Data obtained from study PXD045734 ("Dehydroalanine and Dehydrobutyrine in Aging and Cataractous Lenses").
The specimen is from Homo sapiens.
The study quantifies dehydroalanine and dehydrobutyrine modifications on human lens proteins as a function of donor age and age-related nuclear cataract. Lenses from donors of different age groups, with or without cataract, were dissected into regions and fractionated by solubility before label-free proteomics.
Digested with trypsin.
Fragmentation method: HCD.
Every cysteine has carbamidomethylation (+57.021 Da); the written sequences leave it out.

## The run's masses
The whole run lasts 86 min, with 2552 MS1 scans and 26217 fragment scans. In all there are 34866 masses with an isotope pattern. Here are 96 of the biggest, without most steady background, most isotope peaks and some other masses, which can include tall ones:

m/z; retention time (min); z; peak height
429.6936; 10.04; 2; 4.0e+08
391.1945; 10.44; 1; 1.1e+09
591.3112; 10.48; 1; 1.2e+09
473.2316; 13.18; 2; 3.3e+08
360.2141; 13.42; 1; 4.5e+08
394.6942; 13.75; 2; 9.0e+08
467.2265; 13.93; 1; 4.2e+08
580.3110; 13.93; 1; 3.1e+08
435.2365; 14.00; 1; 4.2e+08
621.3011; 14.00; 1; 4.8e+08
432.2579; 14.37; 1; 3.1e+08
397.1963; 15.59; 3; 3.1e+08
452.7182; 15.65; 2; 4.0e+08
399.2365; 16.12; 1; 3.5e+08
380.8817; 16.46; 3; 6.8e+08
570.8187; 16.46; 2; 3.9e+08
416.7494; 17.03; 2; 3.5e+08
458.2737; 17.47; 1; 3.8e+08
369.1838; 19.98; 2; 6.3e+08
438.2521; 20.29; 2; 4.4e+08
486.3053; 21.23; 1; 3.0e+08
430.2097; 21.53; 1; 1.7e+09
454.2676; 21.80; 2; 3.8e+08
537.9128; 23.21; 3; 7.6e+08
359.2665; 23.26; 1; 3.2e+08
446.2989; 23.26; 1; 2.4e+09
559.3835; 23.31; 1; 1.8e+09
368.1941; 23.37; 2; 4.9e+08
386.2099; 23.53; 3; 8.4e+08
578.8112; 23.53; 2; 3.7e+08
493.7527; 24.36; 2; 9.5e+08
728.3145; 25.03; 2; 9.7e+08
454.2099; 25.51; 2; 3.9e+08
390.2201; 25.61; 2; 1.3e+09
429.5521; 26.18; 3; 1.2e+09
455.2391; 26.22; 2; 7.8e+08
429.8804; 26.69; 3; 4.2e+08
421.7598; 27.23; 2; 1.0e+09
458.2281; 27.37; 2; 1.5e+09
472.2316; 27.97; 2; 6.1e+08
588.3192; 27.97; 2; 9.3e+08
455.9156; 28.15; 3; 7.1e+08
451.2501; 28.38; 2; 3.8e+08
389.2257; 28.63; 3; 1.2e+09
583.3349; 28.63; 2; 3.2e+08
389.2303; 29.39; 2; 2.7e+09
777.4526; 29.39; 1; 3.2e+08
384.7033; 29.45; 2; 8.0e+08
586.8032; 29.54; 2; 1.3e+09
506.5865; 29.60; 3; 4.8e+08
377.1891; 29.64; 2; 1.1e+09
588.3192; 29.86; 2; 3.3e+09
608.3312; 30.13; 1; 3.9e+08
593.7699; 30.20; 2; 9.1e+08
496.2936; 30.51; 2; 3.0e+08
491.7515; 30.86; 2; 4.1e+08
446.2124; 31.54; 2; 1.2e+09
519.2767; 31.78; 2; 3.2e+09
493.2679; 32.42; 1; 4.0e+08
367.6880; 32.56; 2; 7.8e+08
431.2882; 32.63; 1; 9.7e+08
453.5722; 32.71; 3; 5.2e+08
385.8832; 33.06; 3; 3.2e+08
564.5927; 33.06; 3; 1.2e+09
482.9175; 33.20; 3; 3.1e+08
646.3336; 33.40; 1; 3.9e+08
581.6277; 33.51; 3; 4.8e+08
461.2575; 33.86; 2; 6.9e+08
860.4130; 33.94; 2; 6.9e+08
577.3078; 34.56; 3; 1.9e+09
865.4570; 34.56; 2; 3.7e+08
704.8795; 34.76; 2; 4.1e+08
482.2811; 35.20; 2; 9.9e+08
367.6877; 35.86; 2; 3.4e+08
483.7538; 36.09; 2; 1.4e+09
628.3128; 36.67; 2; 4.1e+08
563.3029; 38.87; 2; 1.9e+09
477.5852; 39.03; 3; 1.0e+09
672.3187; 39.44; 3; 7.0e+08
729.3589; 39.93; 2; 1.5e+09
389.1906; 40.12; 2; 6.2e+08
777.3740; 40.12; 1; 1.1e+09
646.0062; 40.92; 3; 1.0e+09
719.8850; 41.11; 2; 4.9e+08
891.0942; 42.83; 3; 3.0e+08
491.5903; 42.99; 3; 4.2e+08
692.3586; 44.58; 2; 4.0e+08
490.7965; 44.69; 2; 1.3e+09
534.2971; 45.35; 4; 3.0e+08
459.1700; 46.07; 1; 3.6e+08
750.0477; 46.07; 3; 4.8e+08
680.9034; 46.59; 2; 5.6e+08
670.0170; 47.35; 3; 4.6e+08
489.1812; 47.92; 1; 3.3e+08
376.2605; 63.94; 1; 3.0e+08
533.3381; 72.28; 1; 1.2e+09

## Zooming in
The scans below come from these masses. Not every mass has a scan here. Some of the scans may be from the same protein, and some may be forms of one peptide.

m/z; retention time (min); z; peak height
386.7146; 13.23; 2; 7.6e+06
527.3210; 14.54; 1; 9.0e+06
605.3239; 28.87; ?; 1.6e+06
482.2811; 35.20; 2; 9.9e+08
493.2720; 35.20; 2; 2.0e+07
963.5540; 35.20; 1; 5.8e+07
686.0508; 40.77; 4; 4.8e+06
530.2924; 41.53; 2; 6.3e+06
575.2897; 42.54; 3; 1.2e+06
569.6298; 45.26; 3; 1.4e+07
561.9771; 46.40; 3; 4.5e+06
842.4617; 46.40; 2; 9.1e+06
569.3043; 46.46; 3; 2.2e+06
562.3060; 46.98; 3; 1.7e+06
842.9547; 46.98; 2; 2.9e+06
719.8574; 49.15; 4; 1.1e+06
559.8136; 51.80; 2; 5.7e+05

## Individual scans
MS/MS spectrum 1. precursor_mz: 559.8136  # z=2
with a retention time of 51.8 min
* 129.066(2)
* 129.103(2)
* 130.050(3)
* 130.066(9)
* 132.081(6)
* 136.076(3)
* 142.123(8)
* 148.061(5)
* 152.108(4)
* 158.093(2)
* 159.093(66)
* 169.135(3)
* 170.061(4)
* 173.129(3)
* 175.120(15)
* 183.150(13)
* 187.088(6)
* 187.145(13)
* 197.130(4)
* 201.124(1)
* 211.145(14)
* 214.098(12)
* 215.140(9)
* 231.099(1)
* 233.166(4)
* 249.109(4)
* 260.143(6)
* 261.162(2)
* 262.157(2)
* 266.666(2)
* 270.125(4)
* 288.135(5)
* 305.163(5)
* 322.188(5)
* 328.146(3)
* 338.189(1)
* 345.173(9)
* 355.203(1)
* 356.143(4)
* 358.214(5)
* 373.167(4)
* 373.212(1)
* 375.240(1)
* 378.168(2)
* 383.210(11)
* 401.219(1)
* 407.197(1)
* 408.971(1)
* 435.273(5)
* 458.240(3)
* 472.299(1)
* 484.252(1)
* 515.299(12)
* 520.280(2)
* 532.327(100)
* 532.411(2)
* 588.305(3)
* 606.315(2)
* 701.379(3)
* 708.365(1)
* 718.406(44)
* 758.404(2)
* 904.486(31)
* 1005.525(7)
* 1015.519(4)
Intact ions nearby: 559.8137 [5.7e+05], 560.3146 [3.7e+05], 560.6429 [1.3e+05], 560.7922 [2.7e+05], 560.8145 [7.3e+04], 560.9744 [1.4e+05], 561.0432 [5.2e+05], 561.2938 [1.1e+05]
Assignment: LTWWPLFR
ID confidence: high
Not ruled out: none
Labelled peaks:
| m/z | ion |
|---|---|
| 175.120 | y1 |
| 322.188 | y2 |
| 435.273 | y3 |
| 532.327 | y4 |
| 266.666 | y4(2+) |
| 718.406 | y5 |
| 904.486 | y6 |
| 1005.525 | y7 |
| 215.140 | b2 |
| 401.219 | b3 |
| 158.093 | y1-NH3 |
| 305.163 | y2-NH3 |
| 515.299 | y4-NH3 |
| 701.379 | y5-NH3 |
| 197.130 | b2-H2O |
| 383.210 | b3-H2O |
| 187.145 | a2 |
| 183.150 | internal PL-CO |
| 211.145 | internal PL |
| 233.166 | internal LF-CO |
| 260.143 | internal TW-CO |
| 261.162 | internal LF |
| 270.125 | internal TW-H2O |
| 288.135 | internal TW |
| 345.173 | internal WW-CO |
| 358.214 | internal PLF |
| 373.167 | internal WW |
| 159.093 | imm(W) |

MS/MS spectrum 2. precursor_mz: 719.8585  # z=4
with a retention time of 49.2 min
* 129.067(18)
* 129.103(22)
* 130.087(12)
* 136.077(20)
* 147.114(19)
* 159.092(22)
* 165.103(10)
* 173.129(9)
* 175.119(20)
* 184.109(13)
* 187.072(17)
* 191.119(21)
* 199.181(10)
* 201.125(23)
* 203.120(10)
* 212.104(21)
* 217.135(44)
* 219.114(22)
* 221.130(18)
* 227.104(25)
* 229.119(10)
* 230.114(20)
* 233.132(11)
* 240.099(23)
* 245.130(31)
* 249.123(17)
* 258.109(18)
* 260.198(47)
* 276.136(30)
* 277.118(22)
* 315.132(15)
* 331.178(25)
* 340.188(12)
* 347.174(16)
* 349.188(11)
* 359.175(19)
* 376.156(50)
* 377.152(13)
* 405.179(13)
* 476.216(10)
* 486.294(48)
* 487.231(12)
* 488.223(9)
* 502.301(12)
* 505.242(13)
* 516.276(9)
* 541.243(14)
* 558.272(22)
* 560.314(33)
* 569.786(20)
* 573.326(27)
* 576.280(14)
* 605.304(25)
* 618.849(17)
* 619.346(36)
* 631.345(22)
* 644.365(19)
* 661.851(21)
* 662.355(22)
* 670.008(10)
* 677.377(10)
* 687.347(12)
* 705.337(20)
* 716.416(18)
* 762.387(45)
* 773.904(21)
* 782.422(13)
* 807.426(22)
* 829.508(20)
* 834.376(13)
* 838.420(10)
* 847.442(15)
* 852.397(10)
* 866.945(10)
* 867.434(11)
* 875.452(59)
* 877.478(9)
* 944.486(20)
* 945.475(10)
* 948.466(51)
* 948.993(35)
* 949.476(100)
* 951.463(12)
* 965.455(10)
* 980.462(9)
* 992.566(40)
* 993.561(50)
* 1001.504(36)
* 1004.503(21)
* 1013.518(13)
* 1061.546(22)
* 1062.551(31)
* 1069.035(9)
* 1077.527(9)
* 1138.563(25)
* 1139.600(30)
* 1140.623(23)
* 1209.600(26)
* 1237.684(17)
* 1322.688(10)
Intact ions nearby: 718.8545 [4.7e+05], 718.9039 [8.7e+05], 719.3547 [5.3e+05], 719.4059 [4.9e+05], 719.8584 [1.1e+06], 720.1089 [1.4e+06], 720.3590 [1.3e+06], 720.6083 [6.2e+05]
Assignment: AGTFQAFEQFGQ(deam)QLLAHGHYASPEIK
ID confidence: fairly high
Not ruled out: AGTFQAFEQFGQQ(deam)LLAHGHYASPEIK (very low)
The fragments leave the site open.
Labelled peaks (best match):
| m/z | ion |
|---|---|
| 147.114 | y1 |
| 260.198 | y2 |
| 486.294 | y4 |
| 573.326 | y5 |
| 644.365 | y6 |
| 807.426 | y7 |
| 944.486 | y8 |
| 1001.504 | y9 |
| 1138.563 | y10 |
| 569.786 | y10(2+) |
| 1209.600 | y11 |
| 605.304 | y11(2+) |
| 1322.688 | y12 |
| 661.851 | y12(2+) |
| 782.422 | y14(2+) |
| 875.452 | y16(2+) |
| 948.993 | y17(2+) |
| 1077.527 | y19(2+) |
| 129.067 | b2 |
| 230.114 | b3 |
| 505.242 | b5 |
| 576.280 | b6 |
| 852.397 | b8 |
| 980.462 | b9 |
| 129.103 | y1-H2O |
| 130.087 | y1-NH3 |
| 773.904 | y14-NH3(2+) |
| 838.420 | y15-NH3(2+) |
| 866.945 | y16-NH3(2+) |
| 1004.503 | y18-NH3(2+) |
| 1069.035 | y19-NH3(2+) |
| 212.104 | b3-H2O |
| 359.175 | b4-H2O |
| 487.231 | b5-H2O |
| 488.223 | b5-NH3 |
| 558.272 | b6-H2O |
| 705.337 | b7-H2O |
| 834.376 | b8-H2O |
| 315.132 | internal GQ(deam)Q |
| 340.188 | internal PEI |
| 347.174 | internal FQA |
| 405.179 | internal FEQ |
| 476.216 | internal QAFE |
| 136.077 | imm(Y) |
| 662.355 | y12(2+) isotope |

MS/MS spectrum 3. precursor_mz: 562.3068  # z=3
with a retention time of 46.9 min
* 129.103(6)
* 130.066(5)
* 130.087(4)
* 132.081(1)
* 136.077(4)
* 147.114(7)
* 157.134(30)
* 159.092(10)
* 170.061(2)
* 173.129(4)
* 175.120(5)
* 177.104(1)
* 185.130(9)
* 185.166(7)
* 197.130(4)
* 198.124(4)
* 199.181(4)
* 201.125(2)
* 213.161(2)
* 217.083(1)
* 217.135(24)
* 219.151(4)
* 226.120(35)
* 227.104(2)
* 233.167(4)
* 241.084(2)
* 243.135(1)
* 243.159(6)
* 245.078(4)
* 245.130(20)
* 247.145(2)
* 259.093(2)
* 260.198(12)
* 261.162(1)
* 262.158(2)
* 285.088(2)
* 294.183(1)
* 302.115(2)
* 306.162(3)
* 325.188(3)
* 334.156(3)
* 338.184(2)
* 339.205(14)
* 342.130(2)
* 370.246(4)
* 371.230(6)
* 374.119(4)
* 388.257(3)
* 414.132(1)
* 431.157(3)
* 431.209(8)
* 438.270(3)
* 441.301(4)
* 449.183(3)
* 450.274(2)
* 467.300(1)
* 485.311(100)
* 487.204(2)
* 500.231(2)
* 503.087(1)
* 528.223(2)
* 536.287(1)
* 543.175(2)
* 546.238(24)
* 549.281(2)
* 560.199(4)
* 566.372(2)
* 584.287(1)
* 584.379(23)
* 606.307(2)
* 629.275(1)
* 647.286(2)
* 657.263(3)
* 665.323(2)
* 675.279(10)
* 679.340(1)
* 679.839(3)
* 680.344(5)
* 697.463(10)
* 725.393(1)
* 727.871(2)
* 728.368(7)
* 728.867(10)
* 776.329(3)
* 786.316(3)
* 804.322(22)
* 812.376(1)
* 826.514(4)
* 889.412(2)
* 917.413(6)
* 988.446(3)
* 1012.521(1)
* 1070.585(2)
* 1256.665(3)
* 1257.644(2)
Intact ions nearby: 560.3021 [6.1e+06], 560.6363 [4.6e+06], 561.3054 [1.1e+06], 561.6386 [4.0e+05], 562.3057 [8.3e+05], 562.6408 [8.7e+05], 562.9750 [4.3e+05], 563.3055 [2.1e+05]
Assignment: ALPFWN(deam)EEIVPQIK
ID confidence: fairly high
Not ruled out: none
Labelled peaks:
| m/z | ion |
|---|---|
| 147.114 | y1 |
| 260.198 | y2 |
| 388.257 | y3 |
| 485.311 | y4 |
| 243.159 | y4(2+) |
| 584.379 | y5 |
| 697.463 | y6 |
| 826.514 | y7 |
| 1070.585 | y9 |
| 1256.665 | y10 |
| 185.130 | b2 |
| 988.446 | b8 |
| 129.103 | y1-H2O |
| 130.087 | y1-NH3 |
| 370.246 | y3-H2O |
| 371.230 | y3-NH3 |
| 467.300 | y4-H2O |
| 157.134 | a2 |
| 325.188 | internal VPQ |
| 339.205 | internal PQI |
| 374.119 | internal N(deam)EE |
| 431.157 | internal WN(deam)E |
| 431.209 | internal PFW |
| 438.270 | internal IVPQ |
| 449.183 | internal FWN(deam) |
| 487.204 | internal N(deam)EEI |
| 546.238 | internal PFWN(deam) |
| 560.199 | internal WN(deam)EE |
| 675.279 | internal PFWN(deam)E |
| 804.322 | internal PFWN(deam)EE |
| 159.092 | imm(W) |

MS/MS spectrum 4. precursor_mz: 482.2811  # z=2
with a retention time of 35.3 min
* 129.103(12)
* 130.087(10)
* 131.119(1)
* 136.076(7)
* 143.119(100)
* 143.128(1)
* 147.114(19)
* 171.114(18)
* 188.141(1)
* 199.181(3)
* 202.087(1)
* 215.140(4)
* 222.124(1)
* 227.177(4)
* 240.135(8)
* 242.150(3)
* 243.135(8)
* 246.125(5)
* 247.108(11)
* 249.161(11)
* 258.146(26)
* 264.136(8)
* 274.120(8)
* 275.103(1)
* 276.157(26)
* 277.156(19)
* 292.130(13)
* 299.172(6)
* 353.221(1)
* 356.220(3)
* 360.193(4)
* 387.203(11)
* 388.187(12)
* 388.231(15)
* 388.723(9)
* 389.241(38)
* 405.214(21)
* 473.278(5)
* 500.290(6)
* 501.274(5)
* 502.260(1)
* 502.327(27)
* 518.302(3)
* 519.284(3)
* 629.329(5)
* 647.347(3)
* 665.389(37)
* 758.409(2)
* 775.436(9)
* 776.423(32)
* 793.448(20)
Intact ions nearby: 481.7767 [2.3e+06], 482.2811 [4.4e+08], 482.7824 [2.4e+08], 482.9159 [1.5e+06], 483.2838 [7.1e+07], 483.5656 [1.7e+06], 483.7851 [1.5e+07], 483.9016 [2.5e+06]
Assignment: GLQYLLEK
ID confidence: high
Not ruled out: none
Labelled peaks:
| m/z | ion |
|---|---|
| 147.114 | y1 |
| 276.157 | y2 |
| 389.241 | y3 |
| 502.327 | y4 |
| 665.389 | y5 |
| 793.448 | y6 |
| 171.114 | b2 |
| 299.172 | b3 |
| 129.103 | y1-H2O |
| 130.087 | y1-NH3 |
| 258.146 | y2-H2O |
| 775.436 | y6-H2O |
| 776.423 | y6-NH3 |
| 143.119 | a2 |
| 473.278 | parent-H2O(2+) |
| 199.181 | internal LL-CO |
| 215.140 | internal LE-CO |
| 227.177 | internal LL |
| 242.150 | internal LQ |
| 243.135 | internal LE |
| 249.161 | internal YL-CO |
| 264.136 | internal QY-CO |
| 277.156 | internal YL |
| 292.130 | internal QY |
| 356.220 | internal LLE |
| 405.214 | internal LQY |
| 518.302 | internal LQYL |
| 519.284 | internal YLLE |
| 136.076 | imm(Y) |

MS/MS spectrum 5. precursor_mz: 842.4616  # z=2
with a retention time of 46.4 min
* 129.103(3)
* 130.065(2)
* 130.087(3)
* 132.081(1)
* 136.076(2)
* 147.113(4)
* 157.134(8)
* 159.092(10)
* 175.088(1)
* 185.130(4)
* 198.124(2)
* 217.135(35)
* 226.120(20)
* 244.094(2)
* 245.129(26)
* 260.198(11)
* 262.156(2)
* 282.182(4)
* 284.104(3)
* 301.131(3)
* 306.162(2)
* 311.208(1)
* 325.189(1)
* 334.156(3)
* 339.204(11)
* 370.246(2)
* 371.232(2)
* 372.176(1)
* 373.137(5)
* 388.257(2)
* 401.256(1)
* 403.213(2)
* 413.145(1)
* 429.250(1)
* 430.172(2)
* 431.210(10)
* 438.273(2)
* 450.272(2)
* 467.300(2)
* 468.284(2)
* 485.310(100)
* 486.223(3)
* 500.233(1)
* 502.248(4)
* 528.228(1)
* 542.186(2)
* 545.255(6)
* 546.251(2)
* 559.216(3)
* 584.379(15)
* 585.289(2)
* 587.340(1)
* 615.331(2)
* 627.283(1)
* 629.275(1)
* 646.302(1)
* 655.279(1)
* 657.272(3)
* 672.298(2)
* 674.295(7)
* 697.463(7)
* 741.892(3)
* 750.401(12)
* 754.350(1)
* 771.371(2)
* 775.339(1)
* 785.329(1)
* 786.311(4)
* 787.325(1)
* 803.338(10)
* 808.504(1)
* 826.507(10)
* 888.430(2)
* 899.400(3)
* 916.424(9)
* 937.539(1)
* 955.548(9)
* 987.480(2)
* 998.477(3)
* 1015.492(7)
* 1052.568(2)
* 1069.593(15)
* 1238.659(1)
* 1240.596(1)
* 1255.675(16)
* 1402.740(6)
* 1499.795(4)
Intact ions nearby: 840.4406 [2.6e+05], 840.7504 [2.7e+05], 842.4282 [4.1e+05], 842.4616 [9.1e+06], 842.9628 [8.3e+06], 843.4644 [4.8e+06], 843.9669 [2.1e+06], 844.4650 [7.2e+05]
Against scan 3, this peptide measures about 0.99 Da lighter. Shared peaks include scan 3's b2, y1, y2, y3, y4, y5, y6 and y7. Shifted by that mass: that scan's y9 to 1069.593, y10 to 1255.675.
Assignment: ALPFWNEEIVPQIK
ID confidence: high
Not ruled out: none
Labelled peaks:
| m/z | ion |
|---|---|
| 147.113 | y1 |
| 260.198 | y2 |
| 388.257 | y3 |
| 485.310 | y4 |
| 584.379 | y5 |
| 697.463 | y6 |
| 826.507 | y7 |
| 955.548 | y8 |
| 1069.593 | y9 |
| 1255.675 | y10 |
| 1402.740 | y11 |
| 1499.795 | y12 |
| 750.401 | y12(2+) |
| 185.130 | b2 |
| 282.182 | b3 |
| 429.250 | b4 |
| 615.331 | b5 |
| 129.103 | y1-H2O |
| 130.087 | y1-NH3 |
| 370.246 | y3-H2O |
| 371.232 | y3-NH3 |
| 467.300 | y4-H2O |
| 468.284 | y4-NH3 |
| 937.539 | y8-H2O |
| 1052.568 | y9-NH3 |
| 741.892 | y12-NH3(2+) |
| 157.134 | a2 |
| 401.256 | a4 |
| 587.340 | a5 |
| 198.124 | internal PQ-CO |
| 217.135 | internal PF-CO |
| 226.120 | internal PQ |
| 244.094 | internal NE |
| 245.129 | internal PF |
| 301.131 | internal WN |
| 306.162 | internal FW-CO |
| 325.189 | internal VPQ |
| 334.156 | internal FW |
| 339.204 | internal PQI |
| 372.176 | internal EEI |
| 373.137 | internal NEE |
| 430.172 | internal WNE |
| 431.210 | internal PFW |
| 438.273 | internal IVPQ |
| 486.223 | internal NEEI |
| 545.255 | internal PFWN |
| 559.216 | internal WNEE |
| 674.295 | internal PFWNE |
| 803.338 | internal PFWNEE |
| 159.092 | imm(W) |

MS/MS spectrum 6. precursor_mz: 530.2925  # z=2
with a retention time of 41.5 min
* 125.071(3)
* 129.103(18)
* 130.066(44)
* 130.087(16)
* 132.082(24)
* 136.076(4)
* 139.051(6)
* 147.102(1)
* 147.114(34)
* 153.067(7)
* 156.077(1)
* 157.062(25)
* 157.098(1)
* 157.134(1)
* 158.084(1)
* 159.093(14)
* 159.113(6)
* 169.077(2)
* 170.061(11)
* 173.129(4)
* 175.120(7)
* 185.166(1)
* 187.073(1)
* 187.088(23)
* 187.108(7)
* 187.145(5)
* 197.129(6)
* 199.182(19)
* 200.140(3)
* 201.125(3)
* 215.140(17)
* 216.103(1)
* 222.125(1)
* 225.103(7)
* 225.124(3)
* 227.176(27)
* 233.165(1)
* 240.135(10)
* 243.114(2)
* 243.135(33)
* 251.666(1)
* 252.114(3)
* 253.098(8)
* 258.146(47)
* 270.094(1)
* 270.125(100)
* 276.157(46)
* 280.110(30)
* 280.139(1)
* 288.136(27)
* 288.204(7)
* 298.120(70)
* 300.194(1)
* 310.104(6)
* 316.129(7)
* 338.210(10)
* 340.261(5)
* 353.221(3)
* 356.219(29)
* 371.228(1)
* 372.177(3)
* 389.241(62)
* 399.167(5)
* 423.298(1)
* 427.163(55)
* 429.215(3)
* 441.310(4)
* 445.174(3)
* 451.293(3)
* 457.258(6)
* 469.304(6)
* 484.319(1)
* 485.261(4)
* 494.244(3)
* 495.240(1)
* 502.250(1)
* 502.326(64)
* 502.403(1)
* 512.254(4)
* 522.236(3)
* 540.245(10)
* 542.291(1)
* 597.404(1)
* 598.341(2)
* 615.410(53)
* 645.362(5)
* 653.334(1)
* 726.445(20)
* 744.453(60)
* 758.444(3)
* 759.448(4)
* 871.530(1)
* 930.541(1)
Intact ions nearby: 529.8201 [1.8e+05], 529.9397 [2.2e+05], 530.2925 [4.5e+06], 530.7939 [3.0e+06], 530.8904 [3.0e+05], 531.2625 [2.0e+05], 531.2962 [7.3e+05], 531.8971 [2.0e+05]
Assignment: Q(deam)WELLLEK
ID confidence: high
Not ruled out: none
Labelled peaks:
| m/z | ion |
|---|---|
| 147.114 | y1 |
| 276.157 | y2 |
| 389.241 | y3 |
| 502.326 | y4 |
| 251.666 | y4(2+) |
| 615.410 | y5 |
| 744.453 | y6 |
| 930.541 | y7 |
| 316.129 | b2 |
| 445.174 | b3 |
| 129.103 | y1-H2O |
| 130.087 | y1-NH3 |
| 258.146 | y2-H2O |
| 371.228 | y3-H2O |
| 484.319 | y4-H2O |
| 597.404 | y5-H2O |
| 726.445 | y6-H2O |
| 457.258 | y7-NH3(2+) |
| 298.120 | b2-H2O |
| 427.163 | b3-H2O |
| 540.245 | b4-H2O |
| 653.334 | b5-H2O |
| 288.136 | a2 |
| 199.182 | internal LL-CO |
| 215.140 | internal EL-CO |
| 225.124 | internal EL-H2O |
| 227.176 | internal LL |
| 243.135 | internal EL |
| 338.210 | internal ELL-H2O |
| 340.261 | internal LLL |
| 356.219 | internal ELL |
| 429.215 | internal WEL |
| 469.304 | internal ELLL |
| 159.093 | imm(W) |

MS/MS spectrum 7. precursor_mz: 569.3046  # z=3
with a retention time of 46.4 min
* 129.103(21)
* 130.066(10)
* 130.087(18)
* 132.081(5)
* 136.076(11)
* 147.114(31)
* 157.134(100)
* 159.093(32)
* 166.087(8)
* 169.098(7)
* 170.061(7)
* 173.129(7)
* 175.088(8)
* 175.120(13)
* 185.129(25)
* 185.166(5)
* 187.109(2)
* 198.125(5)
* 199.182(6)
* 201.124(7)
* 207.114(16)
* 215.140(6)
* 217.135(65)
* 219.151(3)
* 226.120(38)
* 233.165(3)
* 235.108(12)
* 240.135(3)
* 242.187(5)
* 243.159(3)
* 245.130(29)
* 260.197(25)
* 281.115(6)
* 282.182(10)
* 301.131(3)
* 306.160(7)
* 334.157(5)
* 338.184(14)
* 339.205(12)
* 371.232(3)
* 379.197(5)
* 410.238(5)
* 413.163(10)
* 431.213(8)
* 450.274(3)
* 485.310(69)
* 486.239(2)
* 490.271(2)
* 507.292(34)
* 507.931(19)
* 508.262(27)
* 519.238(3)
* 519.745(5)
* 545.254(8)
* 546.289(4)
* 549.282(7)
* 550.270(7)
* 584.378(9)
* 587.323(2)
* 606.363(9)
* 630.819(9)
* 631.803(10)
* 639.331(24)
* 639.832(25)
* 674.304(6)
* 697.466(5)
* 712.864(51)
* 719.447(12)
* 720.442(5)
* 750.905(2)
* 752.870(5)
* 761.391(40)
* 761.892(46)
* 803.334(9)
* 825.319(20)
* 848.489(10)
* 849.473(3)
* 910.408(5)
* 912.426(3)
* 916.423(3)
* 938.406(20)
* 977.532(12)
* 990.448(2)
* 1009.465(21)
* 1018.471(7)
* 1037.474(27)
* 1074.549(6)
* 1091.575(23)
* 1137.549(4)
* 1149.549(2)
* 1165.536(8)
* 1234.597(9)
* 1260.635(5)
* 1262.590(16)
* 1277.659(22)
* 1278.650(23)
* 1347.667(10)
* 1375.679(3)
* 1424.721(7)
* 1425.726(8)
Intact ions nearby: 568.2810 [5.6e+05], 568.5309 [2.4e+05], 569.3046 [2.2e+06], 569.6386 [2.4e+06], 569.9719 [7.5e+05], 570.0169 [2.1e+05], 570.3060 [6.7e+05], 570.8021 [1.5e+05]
Against scan 5, the neutral mass is about 21.98 Da heavier. Shared peaks include scan 5's b2, b3, y1, y2, y4, y5 and y6. Moved by the same mass: scan 5's y7 to 848.489, y8 to 977.532, y9 to 1091.575, y10 to 1277.659, y11 to 1424.721.
Assignment: ALPFWNEEIVPQIK and a sodium ion in place of a proton (+21.982 Da), position not fixed by the fragments
ID confidence: fairly high
Not ruled out: none
Labelled peaks:
| m/z | ion |
|---|---|
| 147.114 | y1 |
| 260.197 | y2 |
| 485.310 | y4 |
| 243.159 | y4(2+) |
| 584.378 | y5 |
| 697.466 | y6 |
| 848.489 | y7 |
| 977.532 | y8 |
| 1091.575 | y9 |
| 546.289 | y9(2+) |
| 1277.659 | y10 |
| 639.331 | y10(2+) |
| 1424.721 | y11 |
| 712.864 | y11(2+) |
| 761.391 | y12(2+) |
| 507.931 | y12(3+) |
| 185.129 | b2 |
| 282.182 | b3 |
| 129.103 | y1-H2O |
| 130.087 | y1-NH3 |
| 242.187 | y2-H2O |
| 371.232 | y3-NH3 |
| 1074.549 | y9-NH3 |
| 1260.635 | y10-NH3 |
| 630.819 | y10-NH3(2+) |
| 157.134 | a2 |
| 198.125 | internal PQ-CO |
| 217.135 | internal PF-CO |
| 226.120 | internal PQ |
| 245.130 | internal PF |
| 301.131 | internal WN |
| 306.160 | internal FW-CO |
| 334.157 | internal FW |
| 339.205 | internal PQI |
| 431.213 | internal PFW |
| 545.254 | internal PFWN |
| 825.319 | internal PFWNEE(na) |
| 159.093 | imm(W) |
| 508.262 | y12(3+) isotope |
| 639.832 | y10(2+) isotope |
| 761.892 | y12(2+) isotope |
| 1425.726 | y11 isotope |

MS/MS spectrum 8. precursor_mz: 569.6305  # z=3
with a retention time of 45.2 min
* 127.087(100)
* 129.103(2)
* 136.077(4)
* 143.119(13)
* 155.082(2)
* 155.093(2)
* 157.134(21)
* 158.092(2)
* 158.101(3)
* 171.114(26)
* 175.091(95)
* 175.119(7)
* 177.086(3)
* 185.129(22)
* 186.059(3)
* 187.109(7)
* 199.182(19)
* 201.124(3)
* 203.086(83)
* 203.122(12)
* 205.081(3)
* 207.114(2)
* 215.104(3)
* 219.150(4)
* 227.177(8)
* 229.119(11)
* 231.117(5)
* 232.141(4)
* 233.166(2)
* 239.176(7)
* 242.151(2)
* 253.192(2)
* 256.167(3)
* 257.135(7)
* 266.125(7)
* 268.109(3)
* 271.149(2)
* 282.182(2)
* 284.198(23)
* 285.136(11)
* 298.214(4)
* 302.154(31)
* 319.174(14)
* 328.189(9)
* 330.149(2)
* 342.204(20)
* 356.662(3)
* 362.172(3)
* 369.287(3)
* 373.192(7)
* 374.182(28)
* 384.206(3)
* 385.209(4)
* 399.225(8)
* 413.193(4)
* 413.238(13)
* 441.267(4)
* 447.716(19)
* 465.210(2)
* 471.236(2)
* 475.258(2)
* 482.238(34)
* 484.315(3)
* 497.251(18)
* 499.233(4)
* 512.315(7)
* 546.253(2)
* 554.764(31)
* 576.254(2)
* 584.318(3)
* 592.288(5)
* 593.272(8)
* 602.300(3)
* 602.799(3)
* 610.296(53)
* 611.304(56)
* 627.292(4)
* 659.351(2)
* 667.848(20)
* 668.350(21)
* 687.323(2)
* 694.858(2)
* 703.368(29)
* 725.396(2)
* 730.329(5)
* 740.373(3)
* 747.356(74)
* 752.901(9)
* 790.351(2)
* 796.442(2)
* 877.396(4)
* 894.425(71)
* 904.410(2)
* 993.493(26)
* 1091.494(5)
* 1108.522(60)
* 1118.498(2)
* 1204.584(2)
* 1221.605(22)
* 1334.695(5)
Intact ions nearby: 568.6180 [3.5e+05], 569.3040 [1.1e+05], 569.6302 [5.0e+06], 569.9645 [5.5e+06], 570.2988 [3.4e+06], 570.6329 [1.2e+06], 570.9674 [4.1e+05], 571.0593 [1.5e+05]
Assignment: AMVALIDVFHQYSGR
ID confidence: high
Not ruled out: none
Labelled peaks:
| m/z | ion |
|---|---|
| 175.119 | y1 |
| 232.141 | y2 |
| 319.174 | y3 |
| 482.238 | y4 |
| 610.296 | y5 |
| 747.356 | y6 |
| 374.182 | y6(2+) |
| 894.425 | y7 |
| 447.716 | y7(2+) |
| 993.493 | y8 |
| 497.251 | y8(2+) |
| 1108.522 | y9 |
| 554.764 | y9(2+) |
| 1221.605 | y10 |
| 611.304 | y10(2+) |
| 1334.695 | y11 |
| 667.848 | y11(2+) |
| 703.368 | y12(2+) |
| 752.901 | y13(2+) |
| 203.086 | b2 |
| 302.154 | b3 |
| 373.192 | b4 |
| 694.858 | b12(2+) |
| 158.092 | y1-NH3 |
| 465.210 | y4-NH3 |
| 592.288 | y5-H2O |
| 593.272 | y5-NH3 |
| 730.329 | y6-NH3 |
| 877.396 | y7-NH3 |
| 1091.494 | y9-NH3 |
| 546.253 | y9-NH3(2+) |
| 1204.584 | y10-NH3 |
| 602.300 | y10-H2O(2+) |
| 602.799 | y10-NH3(2+) |
| 175.091 | a2 |
| 143.119 | internal VA-CO |
| 157.134 | internal AL-CO |
| 171.114 | internal VA |
| 185.129 | internal AL |
| 187.109 | internal DV-CO |
| 199.182 | internal LI-CO |
| 201.124 | internal ID-CO |
| 203.122 | internal MV-CO |
| 215.104 | internal DV |
| 227.177 | internal LI |
| 229.119 | internal ID |
| 231.117 | internal MV |
| 266.125 | internal HQ |
| 284.198 | internal VAL |
| 285.136 | internal FH |
| 298.214 | internal ALI |
| 328.189 | internal IDV |
| 342.204 | internal LID |
| 362.172 | internal DVF |
| 384.206 | internal VFH |
| 413.193 | internal FHQ |
| 413.238 | internal ALID |
| 475.258 | internal IDVF |
| 499.233 | internal DVFH |
| 576.254 | internal FHQY |
| 136.077 | imm(Y) |
| 668.350 | y11(2+) isotope |

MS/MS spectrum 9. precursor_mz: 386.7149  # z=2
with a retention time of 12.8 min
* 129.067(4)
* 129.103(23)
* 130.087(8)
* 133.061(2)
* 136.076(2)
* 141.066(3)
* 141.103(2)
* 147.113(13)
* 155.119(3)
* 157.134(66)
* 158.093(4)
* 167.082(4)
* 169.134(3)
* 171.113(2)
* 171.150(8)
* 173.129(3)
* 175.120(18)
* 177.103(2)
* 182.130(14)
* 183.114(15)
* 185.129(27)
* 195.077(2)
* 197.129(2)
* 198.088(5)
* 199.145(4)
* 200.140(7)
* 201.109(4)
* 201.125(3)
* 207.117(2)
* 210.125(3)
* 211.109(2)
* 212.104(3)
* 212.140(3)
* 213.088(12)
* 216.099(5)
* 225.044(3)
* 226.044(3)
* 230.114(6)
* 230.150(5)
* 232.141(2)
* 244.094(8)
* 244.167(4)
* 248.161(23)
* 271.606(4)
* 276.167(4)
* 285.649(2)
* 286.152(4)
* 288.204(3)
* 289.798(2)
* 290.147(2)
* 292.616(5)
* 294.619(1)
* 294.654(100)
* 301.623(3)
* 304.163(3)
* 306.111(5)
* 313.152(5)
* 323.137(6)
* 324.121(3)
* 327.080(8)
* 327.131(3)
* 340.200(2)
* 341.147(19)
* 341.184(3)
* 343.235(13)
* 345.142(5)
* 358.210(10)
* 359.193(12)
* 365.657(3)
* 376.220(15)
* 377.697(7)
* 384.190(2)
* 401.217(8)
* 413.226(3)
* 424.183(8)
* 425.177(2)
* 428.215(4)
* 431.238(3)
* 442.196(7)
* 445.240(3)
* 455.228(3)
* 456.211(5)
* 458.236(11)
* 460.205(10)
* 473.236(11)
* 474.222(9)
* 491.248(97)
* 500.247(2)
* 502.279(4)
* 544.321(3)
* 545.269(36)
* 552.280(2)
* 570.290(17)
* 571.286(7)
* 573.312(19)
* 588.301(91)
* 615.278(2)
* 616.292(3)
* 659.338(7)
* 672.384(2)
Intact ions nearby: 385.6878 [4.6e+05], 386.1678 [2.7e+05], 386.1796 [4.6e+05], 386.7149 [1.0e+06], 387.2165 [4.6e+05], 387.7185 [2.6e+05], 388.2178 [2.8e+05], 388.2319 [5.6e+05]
Assignment: LAPN(deam)QTK
ID confidence: high
Not ruled out: none
Labelled peaks:
| m/z | ion |
|---|---|
| 147.113 | y1 |
| 248.161 | y2 |
| 376.220 | y3 |
| 491.248 | y4 |
| 588.301 | y5 |
| 294.654 | y5(2+) |
| 659.338 | y6 |
| 185.129 | b2 |
| 129.103 | y1-H2O |
| 130.087 | y1-NH3 |
| 230.150 | y2-H2O |
| 358.210 | y3-H2O |
| 359.193 | y3-NH3 |
| 473.236 | y4-H2O |
| 474.222 | y4-NH3 |
| 570.290 | y5-H2O |
| 285.649 | y5-H2O(2+) |
| 157.134 | a2 |
| 212.104 | internal QT-H2O |
| 213.088 | internal PN(deam) |
| 216.099 | internal N(deam)Q-CO |
| 230.114 | internal QT |
| 244.094 | internal N(deam)Q |
| 327.131 | internal N(deam)QT-H2O |
| 341.147 | internal PN(deam)Q |
| 345.142 | internal N(deam)QT |
| 442.196 | internal PN(deam)QT |

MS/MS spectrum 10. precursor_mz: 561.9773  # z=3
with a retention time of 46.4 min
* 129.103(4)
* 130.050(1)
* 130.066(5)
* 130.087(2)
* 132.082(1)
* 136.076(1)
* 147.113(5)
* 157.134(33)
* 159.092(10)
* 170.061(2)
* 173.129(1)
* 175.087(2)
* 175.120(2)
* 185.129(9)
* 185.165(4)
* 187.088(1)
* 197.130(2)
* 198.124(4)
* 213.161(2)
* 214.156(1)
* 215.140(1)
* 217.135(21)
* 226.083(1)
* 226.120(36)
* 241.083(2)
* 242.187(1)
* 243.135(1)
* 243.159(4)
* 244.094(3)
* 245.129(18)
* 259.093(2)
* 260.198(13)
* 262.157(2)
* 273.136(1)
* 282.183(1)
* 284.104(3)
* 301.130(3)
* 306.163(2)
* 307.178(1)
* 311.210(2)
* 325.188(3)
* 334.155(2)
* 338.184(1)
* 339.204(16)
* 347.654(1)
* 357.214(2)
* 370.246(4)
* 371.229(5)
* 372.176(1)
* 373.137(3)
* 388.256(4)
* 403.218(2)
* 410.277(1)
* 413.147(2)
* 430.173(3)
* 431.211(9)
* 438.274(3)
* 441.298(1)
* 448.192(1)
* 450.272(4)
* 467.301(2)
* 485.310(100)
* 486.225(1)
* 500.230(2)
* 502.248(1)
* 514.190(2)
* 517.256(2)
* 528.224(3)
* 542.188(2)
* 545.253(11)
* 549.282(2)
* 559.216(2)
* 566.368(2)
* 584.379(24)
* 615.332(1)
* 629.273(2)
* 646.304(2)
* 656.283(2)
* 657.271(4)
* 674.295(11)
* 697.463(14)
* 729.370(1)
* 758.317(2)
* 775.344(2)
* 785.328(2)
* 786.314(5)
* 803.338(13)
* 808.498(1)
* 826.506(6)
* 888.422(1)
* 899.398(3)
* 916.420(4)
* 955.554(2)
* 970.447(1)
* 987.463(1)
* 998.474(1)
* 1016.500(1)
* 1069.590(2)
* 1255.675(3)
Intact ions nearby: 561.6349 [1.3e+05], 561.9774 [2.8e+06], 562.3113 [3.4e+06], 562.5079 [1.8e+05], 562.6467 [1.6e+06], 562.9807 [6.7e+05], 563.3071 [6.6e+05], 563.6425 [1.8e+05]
Same neutral mass as scan 5, in a different charge state and at about the same time. The peaks in common include that scan's y3, y4, y5, y6, y7, y8, y9 and y10.
Assignment: ALPFWNEEIVPQIK
ID confidence: high
Not ruled out: none
Labelled peaks:
| m/z | ion |
|---|---|
| 147.113 | y1 |
| 260.198 | y2 |
| 388.256 | y3 |
| 485.310 | y4 |
| 243.159 | y4(2+) |
| 584.379 | y5 |
| 697.463 | y6 |
| 826.506 | y7 |
| 955.554 | y8 |
| 1069.590 | y9 |
| 1255.675 | y10 |
| 185.129 | b2 |
| 282.183 | b3 |
| 615.332 | b5 |
| 729.370 | b6 |
| 987.463 | b8 |
| 129.103 | y1-H2O |
| 130.087 | y1-NH3 |
| 242.187 | y2-H2O |
| 370.246 | y3-H2O |
| 371.229 | y3-NH3 |
| 467.301 | y4-H2O |
| 808.498 | y7-H2O |
| 157.134 | a2 |
| 185.165 | internal IV-CO |
| 197.130 | internal VP |
| 198.124 | internal PQ-CO |
| 213.161 | internal IV |
| 215.140 | internal EI-CO |
| 217.135 | internal PF-CO |
| 226.083 | internal NE-H2O |
| 226.120 | internal PQ |
| 241.083 | internal EE-H2O |
| 243.135 | internal EI |
| 244.094 | internal NE |
| 245.129 | internal PF |
| 259.093 | internal EE |
| 273.136 | internal WN-CO |
| 301.130 | internal WN |
| 306.163 | internal FW-CO |
| 325.188 | internal VPQ |
| 334.155 | internal FW |
| 339.204 | internal PQI |
| 372.176 | internal EEI |
| 373.137 | internal NEE |
| 430.173 | internal WNE |
| 431.211 | internal PFW |
| 438.274 | internal IVPQ |
| 486.225 | internal NEEI |
| 545.253 | internal PFWN |
| 559.216 | internal WNEE |
| 674.295 | internal PFWNE |
| 803.338 | internal PFWNEE |
| 159.092 | imm(W) |

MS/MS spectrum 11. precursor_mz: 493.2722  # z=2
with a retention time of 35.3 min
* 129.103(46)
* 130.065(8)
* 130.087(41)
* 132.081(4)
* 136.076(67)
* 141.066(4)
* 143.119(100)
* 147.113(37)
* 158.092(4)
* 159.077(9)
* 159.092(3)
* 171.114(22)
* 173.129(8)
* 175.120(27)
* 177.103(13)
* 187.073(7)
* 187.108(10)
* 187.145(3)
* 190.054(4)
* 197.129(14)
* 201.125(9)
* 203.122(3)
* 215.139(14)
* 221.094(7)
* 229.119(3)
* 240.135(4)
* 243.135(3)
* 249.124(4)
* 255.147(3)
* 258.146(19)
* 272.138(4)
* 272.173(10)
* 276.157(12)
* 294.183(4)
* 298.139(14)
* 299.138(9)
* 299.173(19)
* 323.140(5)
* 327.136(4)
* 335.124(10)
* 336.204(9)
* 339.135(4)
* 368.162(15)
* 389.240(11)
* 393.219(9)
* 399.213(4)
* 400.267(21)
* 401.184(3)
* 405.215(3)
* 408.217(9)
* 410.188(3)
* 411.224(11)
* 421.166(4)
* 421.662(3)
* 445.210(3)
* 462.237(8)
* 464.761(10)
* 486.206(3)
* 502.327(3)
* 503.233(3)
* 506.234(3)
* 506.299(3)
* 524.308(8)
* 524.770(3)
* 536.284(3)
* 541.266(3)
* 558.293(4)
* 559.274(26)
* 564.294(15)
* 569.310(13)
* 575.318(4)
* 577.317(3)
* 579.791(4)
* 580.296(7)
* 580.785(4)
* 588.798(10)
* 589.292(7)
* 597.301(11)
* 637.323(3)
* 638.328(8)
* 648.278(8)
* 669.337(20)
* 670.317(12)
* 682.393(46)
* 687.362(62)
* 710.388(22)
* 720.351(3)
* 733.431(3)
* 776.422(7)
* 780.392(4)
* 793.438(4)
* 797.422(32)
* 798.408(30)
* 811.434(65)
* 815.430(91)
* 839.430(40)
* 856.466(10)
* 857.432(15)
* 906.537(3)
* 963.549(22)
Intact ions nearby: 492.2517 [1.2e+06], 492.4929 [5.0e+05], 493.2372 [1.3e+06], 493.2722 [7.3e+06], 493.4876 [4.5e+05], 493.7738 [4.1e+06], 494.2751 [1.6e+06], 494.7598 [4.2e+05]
Compared with scan 4, this peptide measures about 21.98 Da heavier. Recurring here: scan 4's b2, b3 and y1. Shifted by that mass: that scan's y2 to 298.139, y3 to 411.224, y4 to 524.308, y6 to 815.430.
Assignment: GLQYLLEK plus a sodium ion in place of a proton (+21.982 Da), site not determined
ID confidence: fairly high
Not ruled out: none
Labelled peaks:
| m/z | ion |
|---|---|
| 147.113 | y1 |
| 298.139 | y2 |
| 411.224 | y3 |
| 524.308 | y4 |
| 815.430 | y6 |
| 408.217 | y6(2+) |
| 464.761 | y7(2+) |
| 171.114 | b2 |
| 299.173 | b3 |
| 462.237 | b4 |
| 575.318 | b5 |
| 839.430 | b7 |
| 129.103 | y1-H2O |
| 130.087 | y1-NH3 |
| 506.299 | y4-H2O |
| 797.422 | y6-H2O |
| 798.408 | y6-NH3 |
| 399.213 | y6-H2O(2+) |
| 445.210 | b4-NH3 |
| 558.293 | b5-NH3 |
| 143.119 | a2 |
| 811.434 | a7 |
| 405.215 | internal LQY |
| 541.266 | internal YLLE(na) |
| 136.076 | imm(Y) |

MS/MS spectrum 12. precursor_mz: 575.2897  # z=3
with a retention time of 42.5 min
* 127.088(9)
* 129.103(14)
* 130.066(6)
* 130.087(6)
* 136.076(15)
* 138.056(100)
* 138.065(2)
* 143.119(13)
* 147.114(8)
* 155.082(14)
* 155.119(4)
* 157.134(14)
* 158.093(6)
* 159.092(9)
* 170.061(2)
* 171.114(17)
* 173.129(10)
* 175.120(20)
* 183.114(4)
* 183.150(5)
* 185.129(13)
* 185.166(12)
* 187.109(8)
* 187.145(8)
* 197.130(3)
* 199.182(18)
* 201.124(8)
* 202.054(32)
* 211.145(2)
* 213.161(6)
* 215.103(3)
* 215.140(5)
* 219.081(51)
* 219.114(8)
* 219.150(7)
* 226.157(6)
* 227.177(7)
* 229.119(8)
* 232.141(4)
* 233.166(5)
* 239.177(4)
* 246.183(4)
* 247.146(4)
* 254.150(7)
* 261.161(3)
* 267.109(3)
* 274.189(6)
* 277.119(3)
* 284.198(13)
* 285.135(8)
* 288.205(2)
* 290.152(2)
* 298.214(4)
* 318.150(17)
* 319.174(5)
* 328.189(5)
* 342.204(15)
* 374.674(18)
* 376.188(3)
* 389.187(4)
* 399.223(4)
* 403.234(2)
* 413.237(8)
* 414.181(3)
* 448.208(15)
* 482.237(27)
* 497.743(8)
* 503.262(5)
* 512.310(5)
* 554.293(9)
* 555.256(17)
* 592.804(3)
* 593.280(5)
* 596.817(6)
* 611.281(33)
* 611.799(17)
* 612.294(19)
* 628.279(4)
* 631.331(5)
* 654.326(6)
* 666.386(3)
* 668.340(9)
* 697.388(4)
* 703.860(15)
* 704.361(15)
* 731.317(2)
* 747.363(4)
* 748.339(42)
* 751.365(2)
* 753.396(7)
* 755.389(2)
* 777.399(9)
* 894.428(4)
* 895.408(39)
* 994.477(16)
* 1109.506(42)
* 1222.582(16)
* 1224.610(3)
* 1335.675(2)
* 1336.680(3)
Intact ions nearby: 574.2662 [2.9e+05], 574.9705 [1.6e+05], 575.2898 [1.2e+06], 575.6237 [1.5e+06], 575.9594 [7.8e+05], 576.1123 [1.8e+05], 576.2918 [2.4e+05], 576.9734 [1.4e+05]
Relative to scan 8, this peptide measures about 16.98 Da heavier. Recurring here: that scan's y1, y2, y3 and y4.
Assignment: AM(ox)VALIDVFHQ(deam)YSGR
ID confidence: high
Not ruled out: none
Labelled peaks:
| m/z | ion |
|---|---|
| 175.120 | y1 |
| 232.141 | y2 |
| 319.174 | y3 |
| 482.237 | y4 |
| 611.281 | y5 |
| 748.339 | y6 |
| 374.674 | y6(2+) |
| 895.408 | y7 |
| 448.208 | y7(2+) |
| 994.477 | y8 |
| 497.743 | y8(2+) |
| 1109.506 | y9 |
| 555.256 | y9(2+) |
| 1222.582 | y10 |
| 611.799 | y10(2+) |
| 1335.675 | y11 |
| 668.340 | y11(2+) |
| 703.860 | y12(2+) |
| 753.396 | y13(2+) |
| 219.081 | b2 |
| 318.150 | b3 |
| 389.187 | b4 |
| 158.093 | y1-NH3 |
| 731.317 | y6-NH3 |
| 155.082 | b2-CH4SO |
| 254.150 | b3-CH4SO |
| 666.386 | b7-CH4SO |
| 1224.610 | b11-H2O |
| 290.152 | a3 |
| 143.119 | internal VA-CO |
| 157.134 | internal AL-CO |
| 171.114 | internal VA |
| 185.129 | internal AL |
| 187.109 | internal DV-CO |
| 199.182 | internal LI-CO |
| 201.124 | internal ID-CO |
| 215.103 | internal DV |
| 219.150 | internal VF-CO |
| 227.177 | internal LI |
| 229.119 | internal ID |
| 247.146 | internal VF |
| 267.109 | internal HQ(deam) |
| 284.198 | internal VAL |
| 285.135 | internal FH |
| 298.214 | internal ALI |
| 328.189 | internal IDV |
| 342.204 | internal LID |
| 414.181 | internal FHQ(deam) |
| 136.076 | imm(Y) |
| 704.361 | y12(2+) isotope |

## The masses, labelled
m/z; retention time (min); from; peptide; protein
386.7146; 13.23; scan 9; LAPN(deam)QTK; EPB41
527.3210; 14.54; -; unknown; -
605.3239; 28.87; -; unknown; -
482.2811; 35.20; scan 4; GLQYLLEK; CRYBB2
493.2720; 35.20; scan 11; GLQYLLEK with a sodium ion in place of a proton (+21.982 Da); the site is not settled; CRYBB2
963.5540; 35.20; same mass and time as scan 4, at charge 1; GLQYLLEK; CRYBB2
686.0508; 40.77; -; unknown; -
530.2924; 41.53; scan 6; Q(deam)WELLLEK; SPTAN1
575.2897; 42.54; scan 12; AM(ox)VALIDVFHQ(deam)YSGR; S100B
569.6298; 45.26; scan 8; AMVALIDVFHQYSGR; S100B
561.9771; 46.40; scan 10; ALPFWNEEIVPQIK; PGAM1 (or a close relative)
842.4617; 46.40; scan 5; ALPFWNEEIVPQIK; PGAM1 (or a close relative)
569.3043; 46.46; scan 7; ALPFWNEEIVPQIK and a sodium ion in place of a proton (+21.982 Da), position not fixed by the fragments; PGAM1 (or a close relative)
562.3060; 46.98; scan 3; ALPFWN(deam)EEIVPQIK; PGAM1 (or a close relative)
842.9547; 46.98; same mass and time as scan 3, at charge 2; ALPFWN(deam)EEIVPQIK; PGAM1 (or a close relative)
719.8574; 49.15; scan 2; AGTFQAFEQFGQ(deam)QLLAHGHYASPEIK (site uncertain); SPTAN1
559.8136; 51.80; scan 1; LTWWPLFR; SLC24A2 (or a close relative)

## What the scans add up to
- Scans 2 and 6: 2 peptides of Spectrin alpha chain, non-erythrocytic 1 (SPTAN1, Q13813). These scans cover residues 130-137 and 1392-1417 of its 2472 residues.